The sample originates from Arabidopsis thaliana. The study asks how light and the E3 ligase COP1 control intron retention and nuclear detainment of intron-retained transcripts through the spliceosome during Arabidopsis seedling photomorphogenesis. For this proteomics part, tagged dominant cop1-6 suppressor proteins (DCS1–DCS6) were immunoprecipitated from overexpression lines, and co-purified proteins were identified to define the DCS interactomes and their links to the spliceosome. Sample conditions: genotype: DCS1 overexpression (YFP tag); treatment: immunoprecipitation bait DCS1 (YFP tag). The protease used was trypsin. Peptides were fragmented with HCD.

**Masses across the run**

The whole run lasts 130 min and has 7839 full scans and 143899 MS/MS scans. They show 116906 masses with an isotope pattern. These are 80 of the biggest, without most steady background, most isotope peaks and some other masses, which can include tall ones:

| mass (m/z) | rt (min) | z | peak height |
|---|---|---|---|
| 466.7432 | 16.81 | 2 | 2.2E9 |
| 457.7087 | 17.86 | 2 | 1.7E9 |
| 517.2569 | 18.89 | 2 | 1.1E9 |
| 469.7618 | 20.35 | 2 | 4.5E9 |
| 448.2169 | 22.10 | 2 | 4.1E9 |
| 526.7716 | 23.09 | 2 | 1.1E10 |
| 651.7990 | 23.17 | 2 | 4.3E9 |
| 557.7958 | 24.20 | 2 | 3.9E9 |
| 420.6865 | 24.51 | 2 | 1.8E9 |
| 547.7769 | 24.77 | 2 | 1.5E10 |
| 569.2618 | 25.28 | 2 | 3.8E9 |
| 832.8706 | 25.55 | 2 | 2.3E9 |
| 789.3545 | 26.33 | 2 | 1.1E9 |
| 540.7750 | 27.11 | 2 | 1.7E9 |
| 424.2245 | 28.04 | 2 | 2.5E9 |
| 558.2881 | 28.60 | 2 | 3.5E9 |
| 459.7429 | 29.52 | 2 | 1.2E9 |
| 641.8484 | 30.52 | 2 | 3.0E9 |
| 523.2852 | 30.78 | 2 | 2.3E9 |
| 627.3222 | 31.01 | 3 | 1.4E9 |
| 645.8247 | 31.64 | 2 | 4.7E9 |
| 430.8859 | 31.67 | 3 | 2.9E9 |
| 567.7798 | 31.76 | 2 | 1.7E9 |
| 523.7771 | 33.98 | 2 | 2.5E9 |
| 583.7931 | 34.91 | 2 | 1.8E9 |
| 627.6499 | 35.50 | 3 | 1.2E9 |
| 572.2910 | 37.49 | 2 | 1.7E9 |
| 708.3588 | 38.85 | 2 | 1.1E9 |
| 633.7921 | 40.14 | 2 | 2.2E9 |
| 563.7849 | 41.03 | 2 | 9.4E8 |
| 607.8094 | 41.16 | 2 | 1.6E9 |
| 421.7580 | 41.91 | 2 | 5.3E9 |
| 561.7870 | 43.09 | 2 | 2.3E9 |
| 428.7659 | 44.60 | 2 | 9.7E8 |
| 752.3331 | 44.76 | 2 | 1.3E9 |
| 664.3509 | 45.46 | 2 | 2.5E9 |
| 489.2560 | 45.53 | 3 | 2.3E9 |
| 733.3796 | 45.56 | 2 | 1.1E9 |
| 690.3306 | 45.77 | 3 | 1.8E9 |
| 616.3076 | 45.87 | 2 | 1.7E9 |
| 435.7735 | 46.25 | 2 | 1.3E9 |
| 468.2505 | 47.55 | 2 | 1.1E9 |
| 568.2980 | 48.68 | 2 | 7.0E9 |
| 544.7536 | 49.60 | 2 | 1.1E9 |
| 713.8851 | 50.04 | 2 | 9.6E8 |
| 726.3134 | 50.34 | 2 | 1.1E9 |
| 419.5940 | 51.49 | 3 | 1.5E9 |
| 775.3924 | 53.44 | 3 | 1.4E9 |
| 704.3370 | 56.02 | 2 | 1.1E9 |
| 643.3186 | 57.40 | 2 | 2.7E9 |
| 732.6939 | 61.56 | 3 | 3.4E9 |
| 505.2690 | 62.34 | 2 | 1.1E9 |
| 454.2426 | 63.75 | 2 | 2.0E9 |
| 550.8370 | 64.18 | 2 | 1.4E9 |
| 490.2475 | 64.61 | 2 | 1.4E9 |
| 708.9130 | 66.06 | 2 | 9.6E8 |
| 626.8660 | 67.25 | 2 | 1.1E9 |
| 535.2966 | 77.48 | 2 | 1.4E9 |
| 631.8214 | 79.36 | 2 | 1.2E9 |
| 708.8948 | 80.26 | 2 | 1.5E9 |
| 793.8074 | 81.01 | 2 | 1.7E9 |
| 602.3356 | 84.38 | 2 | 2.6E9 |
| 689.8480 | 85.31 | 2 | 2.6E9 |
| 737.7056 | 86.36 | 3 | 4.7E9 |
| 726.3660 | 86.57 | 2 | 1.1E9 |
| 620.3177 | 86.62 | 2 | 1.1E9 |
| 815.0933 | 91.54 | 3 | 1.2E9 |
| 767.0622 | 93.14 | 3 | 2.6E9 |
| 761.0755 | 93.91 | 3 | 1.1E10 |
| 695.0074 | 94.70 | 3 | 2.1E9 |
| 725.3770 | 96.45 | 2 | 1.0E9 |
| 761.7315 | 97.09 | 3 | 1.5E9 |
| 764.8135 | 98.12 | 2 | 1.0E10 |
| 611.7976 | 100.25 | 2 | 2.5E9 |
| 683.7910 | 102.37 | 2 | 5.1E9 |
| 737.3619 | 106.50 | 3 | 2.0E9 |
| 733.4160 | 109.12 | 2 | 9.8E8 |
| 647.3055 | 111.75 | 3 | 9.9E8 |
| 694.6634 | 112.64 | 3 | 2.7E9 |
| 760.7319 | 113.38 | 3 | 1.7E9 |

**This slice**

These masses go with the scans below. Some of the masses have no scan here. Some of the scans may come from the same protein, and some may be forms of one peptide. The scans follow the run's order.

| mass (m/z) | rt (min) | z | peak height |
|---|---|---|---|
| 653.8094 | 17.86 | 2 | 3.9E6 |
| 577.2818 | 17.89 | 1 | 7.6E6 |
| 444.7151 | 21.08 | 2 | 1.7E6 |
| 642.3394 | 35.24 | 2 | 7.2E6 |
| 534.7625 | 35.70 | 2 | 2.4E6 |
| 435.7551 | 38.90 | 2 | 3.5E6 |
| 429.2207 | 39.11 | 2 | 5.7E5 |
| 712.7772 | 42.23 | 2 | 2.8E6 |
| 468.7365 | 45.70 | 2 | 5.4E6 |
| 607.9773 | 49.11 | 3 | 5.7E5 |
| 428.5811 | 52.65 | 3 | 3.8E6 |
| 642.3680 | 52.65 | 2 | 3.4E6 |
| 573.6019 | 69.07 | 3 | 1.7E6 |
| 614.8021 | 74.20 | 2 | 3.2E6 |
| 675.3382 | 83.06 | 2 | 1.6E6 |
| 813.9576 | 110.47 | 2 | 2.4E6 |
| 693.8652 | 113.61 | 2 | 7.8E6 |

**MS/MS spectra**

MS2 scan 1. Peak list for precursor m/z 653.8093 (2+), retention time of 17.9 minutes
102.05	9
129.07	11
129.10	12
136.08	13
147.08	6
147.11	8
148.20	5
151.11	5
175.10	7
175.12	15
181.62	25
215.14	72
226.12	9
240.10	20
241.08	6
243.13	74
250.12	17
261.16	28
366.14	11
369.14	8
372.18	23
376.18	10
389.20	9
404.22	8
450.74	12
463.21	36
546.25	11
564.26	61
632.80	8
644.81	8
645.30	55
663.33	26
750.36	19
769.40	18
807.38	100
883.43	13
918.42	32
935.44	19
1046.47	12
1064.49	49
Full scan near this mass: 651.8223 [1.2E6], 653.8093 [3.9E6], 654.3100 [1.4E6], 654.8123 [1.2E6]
Ions assigned: y1 (147.11), y2 (261.16), y3 (376.18), y4 (463.21), y5 (564.26), y6 (663.33), y7 (750.36), y8 (807.38), y9 (935.44), y10 (1064.49), b2 (243.13), b3 (372.18), b10 (1046.47), y1-H2O (129.10), y5-H2O (546.25), y9-NH3 (918.42), a2 (215.14), parent-H2O++ (644.81), parent-NH3++ (645.30), E immonium (102.05)
Peptide matches: {"LEEQGSVTSDNK": "secure"}
From: hypothetical protein (AT9943_LOCUS7265, A0A5S9WZS5)

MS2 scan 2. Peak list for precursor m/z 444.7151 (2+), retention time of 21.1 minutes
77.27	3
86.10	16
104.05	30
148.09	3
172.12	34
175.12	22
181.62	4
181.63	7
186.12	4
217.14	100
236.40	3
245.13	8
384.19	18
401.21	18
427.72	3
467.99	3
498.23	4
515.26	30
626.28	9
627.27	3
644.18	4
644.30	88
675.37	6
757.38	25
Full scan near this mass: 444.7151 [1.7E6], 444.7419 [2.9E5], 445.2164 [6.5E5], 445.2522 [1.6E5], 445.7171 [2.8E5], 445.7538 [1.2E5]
Ions assigned: y1 (175.12), y3 (401.21), y4 (515.26), y5 (644.30), y6 (757.38), b2 (245.13), y3-NH3 (384.19), y4-NH3 (498.23), y5-H2O (626.28), y5-NH3 (627.27), a2 (217.14), L/I immonium (86.10), M immonium (104.05)
Peptide matches: {"MIENPER": "secure"}
From: UDP-D-apiose/UDP-D-xylose synthase 1 (AXS1, Q9ZUY6) (or a close relative)

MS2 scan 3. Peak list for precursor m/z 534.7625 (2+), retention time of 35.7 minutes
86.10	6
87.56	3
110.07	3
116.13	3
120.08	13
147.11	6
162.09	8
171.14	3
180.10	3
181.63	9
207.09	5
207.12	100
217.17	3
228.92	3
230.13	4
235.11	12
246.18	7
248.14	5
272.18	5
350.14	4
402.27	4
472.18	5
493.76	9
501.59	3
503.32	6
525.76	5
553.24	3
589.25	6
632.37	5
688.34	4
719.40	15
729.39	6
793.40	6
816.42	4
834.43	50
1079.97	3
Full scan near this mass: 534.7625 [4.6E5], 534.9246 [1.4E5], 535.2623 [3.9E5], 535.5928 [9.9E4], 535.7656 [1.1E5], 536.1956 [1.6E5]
Ions assigned: y1 (147.11), y2 (246.18), y4 (402.27), y5 (503.32), y6 (632.37), y7 (719.40), y8 (834.43), b2 (235.11), b3 (350.14), y8-H2O (816.42), a2 (207.12), parent-H2O++ (525.76), F immonium (120.08)
Peptide matches: {"SFDSETGVVK": "secure"}
From: Receptor-like protein 54 (RLP54, F4KHA2)

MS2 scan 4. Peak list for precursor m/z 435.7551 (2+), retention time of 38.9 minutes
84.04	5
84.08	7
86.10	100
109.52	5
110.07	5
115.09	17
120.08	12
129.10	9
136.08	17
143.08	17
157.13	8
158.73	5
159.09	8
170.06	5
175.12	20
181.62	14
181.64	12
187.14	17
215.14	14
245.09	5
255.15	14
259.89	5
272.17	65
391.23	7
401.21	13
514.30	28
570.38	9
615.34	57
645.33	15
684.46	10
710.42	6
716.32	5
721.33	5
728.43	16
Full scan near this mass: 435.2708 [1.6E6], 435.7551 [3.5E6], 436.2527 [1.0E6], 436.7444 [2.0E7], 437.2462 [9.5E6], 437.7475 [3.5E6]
Ions assigned: y1 (175.12), y2 (272.17), y3 (401.21), y4 (514.30), y5 (615.34), y6 (728.43), b2 (143.08), y2-NH3 (255.15), y6-H2O (710.42), y7-H2O++ (391.23), a2 (115.09), int LT-CO (187.14), int LT (215.14), E-H2O immonium (84.04), L/I immonium (86.10)
Peptide matches: {"AALTIEPR": "secure"}
From: Single-stranded DNA-binding protein WHY3, chloroplastic (WHY3, Q66GR6)

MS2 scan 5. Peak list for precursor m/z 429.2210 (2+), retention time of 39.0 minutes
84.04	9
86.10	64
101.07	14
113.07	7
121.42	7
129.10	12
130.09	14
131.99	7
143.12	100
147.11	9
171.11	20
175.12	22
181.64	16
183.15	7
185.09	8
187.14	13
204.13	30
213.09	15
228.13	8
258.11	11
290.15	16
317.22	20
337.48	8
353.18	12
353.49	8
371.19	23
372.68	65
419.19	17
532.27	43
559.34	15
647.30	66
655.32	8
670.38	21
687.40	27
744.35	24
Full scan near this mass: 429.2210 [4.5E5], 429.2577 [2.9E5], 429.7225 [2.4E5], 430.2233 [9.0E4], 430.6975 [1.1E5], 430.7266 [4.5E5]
Ions assigned: y1 (175.12), y2 (290.15), y3 (419.19), y4 (532.27), y5 (647.30), y6 (744.35), y6++ (372.68), a2 (183.15), int PD-CO (185.09), int PD (213.09), E-H2O immonium (84.04), L/I immonium (86.10)
Peptide matches: {"LPDIEDR": "secure"}
From: Receptor-like protein 54 (RLP54, F4KHA2)

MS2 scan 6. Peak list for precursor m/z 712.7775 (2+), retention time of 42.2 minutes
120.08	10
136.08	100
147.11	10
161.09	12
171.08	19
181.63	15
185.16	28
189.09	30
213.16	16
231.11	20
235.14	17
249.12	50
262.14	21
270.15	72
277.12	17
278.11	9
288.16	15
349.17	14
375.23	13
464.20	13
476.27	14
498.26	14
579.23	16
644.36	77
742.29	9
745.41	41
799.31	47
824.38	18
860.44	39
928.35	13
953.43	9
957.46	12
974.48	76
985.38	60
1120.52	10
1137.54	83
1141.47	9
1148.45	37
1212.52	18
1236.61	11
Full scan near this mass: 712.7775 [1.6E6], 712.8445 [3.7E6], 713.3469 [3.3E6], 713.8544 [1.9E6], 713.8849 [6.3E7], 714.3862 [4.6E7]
Ions assigned: y1 (147.11), y2 (262.14), y3 (349.17), y4 (464.20), y5 (579.23), y6 (742.29), y7 (799.31), y8 (928.35), y9 (985.38), y10 (1148.45), b2 (277.12), a2 (249.12), F immonium (120.08), Y immonium (136.08)
Peptide matches: {"EFYGEGYDDSDK": "secure"}
From: UDP-D-apiose/UDP-D-xylose synthase 1 (AXS1, Q9ZUY6) (or a close relative)

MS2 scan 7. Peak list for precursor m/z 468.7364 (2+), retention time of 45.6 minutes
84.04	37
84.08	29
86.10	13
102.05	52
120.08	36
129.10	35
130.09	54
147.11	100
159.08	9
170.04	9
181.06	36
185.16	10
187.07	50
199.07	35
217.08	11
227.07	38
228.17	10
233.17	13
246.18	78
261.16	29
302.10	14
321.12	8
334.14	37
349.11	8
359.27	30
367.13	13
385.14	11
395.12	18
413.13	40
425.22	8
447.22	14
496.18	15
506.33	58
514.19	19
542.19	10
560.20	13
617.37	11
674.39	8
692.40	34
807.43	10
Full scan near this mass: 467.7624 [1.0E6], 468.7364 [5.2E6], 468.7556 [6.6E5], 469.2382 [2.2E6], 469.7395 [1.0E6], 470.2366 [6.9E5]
Ions assigned: y1 (147.11), y2 (246.18), y3 (359.27), y4 (506.33), y6 (692.40), y7 (807.43), b3 (302.10), y1-H2O (129.10), y1-NH3 (130.09), y2-H2O (228.17), y5-H2O (617.37), y6-H2O (674.39), b2-H2O (227.07), b4-H2O (413.13), b5-H2O (560.20), a1 (102.05), a2 (217.08), int GE-CO (159.08), int GE (187.07), int FL-CO (233.17), int FL (261.16), int GEF (334.14), int GEFL (447.22), E-H2O immonium (84.04), K-NH3 immonium (84.08), L/I immonium (86.10), F immonium (120.08)
Peptide matches: {"EDGEFLVK": "secure"}
From: Urease accessory protein G (AT9943_LOCUS8474, A0A7G2EHD2)

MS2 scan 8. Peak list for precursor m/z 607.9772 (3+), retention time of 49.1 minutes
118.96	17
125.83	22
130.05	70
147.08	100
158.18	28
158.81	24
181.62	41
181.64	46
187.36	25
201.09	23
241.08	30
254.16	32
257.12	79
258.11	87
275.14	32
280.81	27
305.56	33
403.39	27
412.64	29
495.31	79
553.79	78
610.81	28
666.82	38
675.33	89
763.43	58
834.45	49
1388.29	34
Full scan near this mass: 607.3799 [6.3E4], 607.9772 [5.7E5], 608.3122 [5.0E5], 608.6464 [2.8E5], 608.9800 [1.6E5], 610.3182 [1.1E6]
Ions assigned: y1 (147.08), y2 (275.14), b2 (254.16), b4 (495.31), b7 (763.43), b8 (834.45), b11++ (553.79), b12++ (610.81), b13++ (675.33), y1-NH3 (130.05), y2-H2O (257.12), y2-NH3 (258.11), b13-NH3++ (666.82)
Peptide matches: {"RPQLPGNASNANEVVQQ": "secure"}
From: DEAD-box ATP-dependent RNA helicase 12 (RH12, Q9M2E0)

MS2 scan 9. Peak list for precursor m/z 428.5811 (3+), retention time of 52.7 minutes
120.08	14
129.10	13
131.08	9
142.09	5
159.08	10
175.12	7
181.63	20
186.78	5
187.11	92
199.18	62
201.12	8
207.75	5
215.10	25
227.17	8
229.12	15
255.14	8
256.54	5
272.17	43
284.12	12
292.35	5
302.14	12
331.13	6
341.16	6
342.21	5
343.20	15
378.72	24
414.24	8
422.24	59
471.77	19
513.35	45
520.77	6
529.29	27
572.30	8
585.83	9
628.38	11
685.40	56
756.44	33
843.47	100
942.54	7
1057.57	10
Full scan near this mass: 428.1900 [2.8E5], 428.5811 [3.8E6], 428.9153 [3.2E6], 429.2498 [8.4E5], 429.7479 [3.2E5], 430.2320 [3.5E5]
Ions assigned: y1 (175.12), y2 (272.17), y4 (513.35), y5 (628.38), y6 (685.40), y6++ (343.20), y7 (756.44), y7++ (378.72), y8 (843.47), y8++ (422.24), y9 (942.54), y9++ (471.77), y10 (1057.57), y10++ (529.29), y11++ (585.83), b2 (227.17), b3 (342.21), y2-NH3 (255.14), y10-NH3++ (520.77), a2 (199.18), int SA-CO (131.08), int SA (159.08), int VS (187.11), int ID-CO (201.12), int DV (215.10), int ID (229.12), int DVS-H2O (284.12), int DVS (302.14), int SAGD (331.13), int GDKI (414.24)
Peptide matches: {"IIDVSAGDKIPR": "secure"}
From: Urease accessory protein G (AT9943_LOCUS8474, A0A7G2EHD2)

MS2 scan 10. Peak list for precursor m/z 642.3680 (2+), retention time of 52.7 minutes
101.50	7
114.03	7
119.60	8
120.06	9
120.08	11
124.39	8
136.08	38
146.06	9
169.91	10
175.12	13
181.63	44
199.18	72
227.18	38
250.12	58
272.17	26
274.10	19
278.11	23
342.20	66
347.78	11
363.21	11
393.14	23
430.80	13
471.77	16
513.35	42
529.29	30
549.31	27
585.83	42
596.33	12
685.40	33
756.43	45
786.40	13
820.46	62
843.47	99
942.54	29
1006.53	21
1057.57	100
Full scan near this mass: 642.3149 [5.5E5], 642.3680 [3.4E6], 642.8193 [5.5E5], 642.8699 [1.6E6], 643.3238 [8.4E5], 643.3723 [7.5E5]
Same neutral mass as scan 9, at another charge and at about the same time. Shared peaks include that scan's y6, y7, y8, y9, y9++, y10, y10++ and y11++.
Ions assigned: y1 (175.12), y2 (272.17), y4 (513.35), y6 (685.40), y7 (756.43), y8 (843.47), y9 (942.54), y9++ (471.77), y10 (1057.57), y10++ (529.29), y11++ (585.83), b2 (227.18), b3 (342.20), a2 (199.18)
Peptide matches: {"IIDVSAGDKIPR": "secure"}
From: Urease accessory protein G (AT9943_LOCUS8474, A0A7G2EHD2)

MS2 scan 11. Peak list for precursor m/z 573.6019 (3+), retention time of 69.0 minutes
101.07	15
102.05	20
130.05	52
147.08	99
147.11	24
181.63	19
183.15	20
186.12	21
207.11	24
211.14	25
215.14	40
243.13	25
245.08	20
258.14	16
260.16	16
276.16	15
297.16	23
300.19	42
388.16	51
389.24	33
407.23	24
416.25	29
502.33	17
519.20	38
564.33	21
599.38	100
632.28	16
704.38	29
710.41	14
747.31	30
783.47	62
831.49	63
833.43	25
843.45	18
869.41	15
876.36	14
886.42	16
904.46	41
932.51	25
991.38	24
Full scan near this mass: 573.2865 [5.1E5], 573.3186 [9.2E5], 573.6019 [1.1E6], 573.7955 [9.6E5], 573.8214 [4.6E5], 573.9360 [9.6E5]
Ions assigned: y1 (147.11), y2 (276.16), y3 (389.24), y4 (502.33), y5 (599.38), y5++ (300.19), y7 (843.45), b3 (388.16), b4 (519.20), b5 (632.28), b6 (747.31), b7 (876.36), b8 (991.38), y2-H2O (258.14), y6-H2O (710.41), E immonium (102.05)
Peptide matches: {"SYHMIDEDEPLLEK": "probable"}
From: Nucleosome assembly protein 1;1 (NAP1;1, Q9SZI2)

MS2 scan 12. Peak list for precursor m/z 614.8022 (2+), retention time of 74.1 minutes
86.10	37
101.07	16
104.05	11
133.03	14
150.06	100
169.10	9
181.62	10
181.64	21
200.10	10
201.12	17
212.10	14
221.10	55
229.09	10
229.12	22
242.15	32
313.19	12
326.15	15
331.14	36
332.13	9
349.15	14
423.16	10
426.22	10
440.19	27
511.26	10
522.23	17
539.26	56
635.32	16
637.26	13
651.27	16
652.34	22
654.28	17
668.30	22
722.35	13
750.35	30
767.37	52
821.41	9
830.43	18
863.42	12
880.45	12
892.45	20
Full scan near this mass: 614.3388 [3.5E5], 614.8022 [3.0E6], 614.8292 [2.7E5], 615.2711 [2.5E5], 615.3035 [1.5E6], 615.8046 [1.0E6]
Ions assigned: y1 (150.06), y2 (221.10), y3 (349.15), b2 (229.12), b6 (668.30), b7 (767.37), b8 (880.45), y3-H2O (331.14), y3-NH3 (332.13), b6-NH3 (651.27), b7-NH3 (750.35), b8-NH3 (863.42), a2 (201.12), int QA (200.10), int PN (212.10), int NN (229.09), int IQ (242.15), int IQA (313.19), int PNN (326.15), int PNNN (440.19), int PNNNV (539.26), int PNNNVI (652.34), L/I immonium (86.10), Q immonium (101.07), M immonium (104.05)
Peptide matches: {"IDPNNNVIQAM": "secure"}
From: DEAD-box ATP-dependent RNA helicase 12 (RH12, Q9M2E0)

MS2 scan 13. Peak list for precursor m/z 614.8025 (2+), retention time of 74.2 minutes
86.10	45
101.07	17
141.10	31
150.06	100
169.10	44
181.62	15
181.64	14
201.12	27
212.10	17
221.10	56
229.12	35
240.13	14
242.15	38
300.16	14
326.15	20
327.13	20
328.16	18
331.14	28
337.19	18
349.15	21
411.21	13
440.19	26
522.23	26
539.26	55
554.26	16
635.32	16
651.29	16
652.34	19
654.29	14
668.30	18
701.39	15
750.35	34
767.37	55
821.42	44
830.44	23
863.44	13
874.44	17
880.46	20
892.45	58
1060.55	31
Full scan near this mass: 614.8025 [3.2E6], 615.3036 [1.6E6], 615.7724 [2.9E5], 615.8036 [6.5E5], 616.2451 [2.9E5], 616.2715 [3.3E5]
Same precursor as scan 12 and at about the same time. Shared peaks include that scan's b2, b6, b7, b8, y1, y2 and y3.
Ions assigned: y1 (150.06), y2 (221.10), y3 (349.15), b2 (229.12), b5 (554.26), b6 (668.30), b7 (767.37), b8 (880.46), y3-H2O (331.14), b7-NH3 (750.35), a2 (201.12), int PN (212.10), int IQ (242.15), int PNN (326.15), int DPN (327.13), int NNV (328.16), int PNNN (440.19), int PNNNV (539.26), int PNNNVI (652.34), L/I immonium (86.10), Q immonium (101.07)
Peptide matches: {"IDPNNNVIQAM": "secure"}
From: DEAD-box ATP-dependent RNA helicase 12 (RH12, Q9M2E0)

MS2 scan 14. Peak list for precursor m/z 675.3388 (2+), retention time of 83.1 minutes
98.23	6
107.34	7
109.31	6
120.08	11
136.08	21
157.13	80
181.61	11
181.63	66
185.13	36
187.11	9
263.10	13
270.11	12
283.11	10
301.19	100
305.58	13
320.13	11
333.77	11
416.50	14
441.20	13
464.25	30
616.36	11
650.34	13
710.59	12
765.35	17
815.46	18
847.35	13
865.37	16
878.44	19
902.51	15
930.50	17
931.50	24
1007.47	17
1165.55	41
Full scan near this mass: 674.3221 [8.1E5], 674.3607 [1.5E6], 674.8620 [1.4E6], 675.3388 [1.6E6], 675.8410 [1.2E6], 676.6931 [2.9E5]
Ions assigned: y3 (301.19), y4 (464.25), y5 (650.34), y6 (765.35), y7 (878.44), y8 (1007.47), y10 (1165.55), b2 (185.13), y2-NH3 (187.11), a2 (157.13), Y immonium (136.08)
Peptide matches: {"AIGTEIDWYPGK": "secure"}
From: Nucleosome assembly protein 1;3 (NAP1;3, Q94K07)

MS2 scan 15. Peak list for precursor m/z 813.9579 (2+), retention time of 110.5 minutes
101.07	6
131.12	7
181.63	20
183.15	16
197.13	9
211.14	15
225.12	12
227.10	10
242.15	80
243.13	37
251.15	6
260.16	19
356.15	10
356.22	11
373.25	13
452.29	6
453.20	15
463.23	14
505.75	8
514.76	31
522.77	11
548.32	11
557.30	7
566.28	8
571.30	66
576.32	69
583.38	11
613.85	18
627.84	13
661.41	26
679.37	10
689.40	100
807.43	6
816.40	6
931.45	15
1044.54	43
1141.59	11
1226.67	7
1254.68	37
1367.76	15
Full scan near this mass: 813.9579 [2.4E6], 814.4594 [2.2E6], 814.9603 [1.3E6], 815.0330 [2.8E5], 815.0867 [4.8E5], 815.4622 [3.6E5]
Ions assigned: y2 (260.16), y3 (373.25), y5 (583.38), b2 (211.14), b5 (576.32), b6 (689.40), b9 (1044.54), b9++ (522.77), b10 (1141.59), b10++ (571.30), b11 (1254.68), b11++ (627.84), b12 (1367.76), y2-H2O (242.15), y2-NH3 (243.13), y3-NH3 (356.22), a2 (183.15), a6 (661.41), int PE (227.10), int HI (251.15), int PEE (356.15), int PILQ (452.29), int PEEP (453.20), int PEVH (463.23), int PEEPIL (679.37), Q immonium (101.07)
Peptide matches: {"IPEVHIPEEPILQL": "favoured", "IPEVHIPEEPLLQL": "outside chance"}
From: Reticulon-like protein B1 (RTNLB1, Q9SUR3) (or a close relative)

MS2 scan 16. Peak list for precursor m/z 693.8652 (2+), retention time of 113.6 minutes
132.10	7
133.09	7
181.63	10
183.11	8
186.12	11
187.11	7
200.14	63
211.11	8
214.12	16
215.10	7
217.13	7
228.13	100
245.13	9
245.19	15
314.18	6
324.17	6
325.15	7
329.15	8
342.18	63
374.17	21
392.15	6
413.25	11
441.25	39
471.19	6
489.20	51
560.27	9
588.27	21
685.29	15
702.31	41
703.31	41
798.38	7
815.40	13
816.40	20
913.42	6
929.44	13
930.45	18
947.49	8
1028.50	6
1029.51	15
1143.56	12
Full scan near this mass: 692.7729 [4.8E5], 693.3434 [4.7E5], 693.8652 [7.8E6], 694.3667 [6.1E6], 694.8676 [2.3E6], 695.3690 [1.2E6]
Ions assigned: y1 (132.10), y2 (245.19), b2 (228.13), b3 (342.18), b4 (441.25), b8 (929.44), b9 (1028.50), b2-NH3 (211.11), b3-H2O (324.17), b3-NH3 (325.15), a2 (200.14), a3 (314.18), a4 (413.25), int NV-CO (186.12), int DV-CO (187.11), int NV (214.12), int DV (215.10), int PF-CO (217.13), int PF (245.13), int DVN (329.15), int PFE (374.17), int FED (392.15), int PFED (489.20), int PFEDV (588.27), int PFEDVN (702.31)
Peptide matches: {"NLNVPFEDVNIL": "secure"}
From: Monothiol glutaredoxin-S14, chloroplastic (GRXS14, Q84Y95)

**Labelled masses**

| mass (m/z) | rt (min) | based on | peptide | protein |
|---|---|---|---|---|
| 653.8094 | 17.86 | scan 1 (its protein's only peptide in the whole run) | LEEQGSVTSDNK | hypothetical protein (A0A5S9WZS5) (rests on one peptide) |
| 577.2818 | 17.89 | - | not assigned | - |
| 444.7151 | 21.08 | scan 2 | MIENPER | AXS1 (or a close relative) |
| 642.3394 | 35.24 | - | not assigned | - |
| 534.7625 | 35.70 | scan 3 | SFDSETGVVK | RLP54 |
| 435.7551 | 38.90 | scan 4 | AALTIEPR | WHY3 |
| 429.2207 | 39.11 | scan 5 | LPDIEDR | RLP54 |
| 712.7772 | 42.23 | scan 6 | EFYGEGYDDSDK | AXS1 (or a close relative) |
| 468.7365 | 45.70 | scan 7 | EDGEFLVK | Urease accessory protein G (A0A7G2EHD2) |
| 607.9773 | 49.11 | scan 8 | RPQLPGNASNANEVVQQ | RH12 |
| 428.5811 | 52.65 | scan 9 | IIDVSAGDKIPR | Urease accessory protein G (A0A7G2EHD2) |
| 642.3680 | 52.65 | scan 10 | IIDVSAGDKIPR | Urease accessory protein G (A0A7G2EHD2) |
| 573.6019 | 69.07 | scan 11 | SYHMIDEDEPLLEK | NAP1;1 |
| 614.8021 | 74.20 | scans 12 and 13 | IDPNNNVIQAM | RH12 |
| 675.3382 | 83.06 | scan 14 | AIGTEIDWYPGK | NAP1;3 |
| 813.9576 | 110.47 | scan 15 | IPEVHIPEEPILQL (I or L uncertain) | RTNLB1 (or a close relative) |
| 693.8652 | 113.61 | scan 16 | NLNVPFEDVNIL | GRXS14 |

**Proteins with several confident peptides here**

- Scans 2 and 6: 2 peptides of UDP-D-apiose/UDP-D-xylose synthase 1 (AXS1, Q9ZUY6). These scans cover residues 275-281 and 329-340 of its 389 residues. Each could also come from a close relative.
- Scans 3 and 5: 2 peptides of Receptor-like protein 54 (RLP54, F4KHA2). These scans cover residues 83-92 and 461-467 of its 792 residues.
- Scans 7, 9 and 10: 2 peptides of Urease accessory protein G (AT9943_LOCUS8474, A0A7G2EHD2). These scans cover residues 274-281 and 350-361 of its 435 residues.
- Scans 8, 12 and 13: 2 peptides of DEAD-box ATP-dependent RNA helicase 12 (RH12, Q9M2E0). These scans cover residues 69-85 and 186-196 of its 498 residues.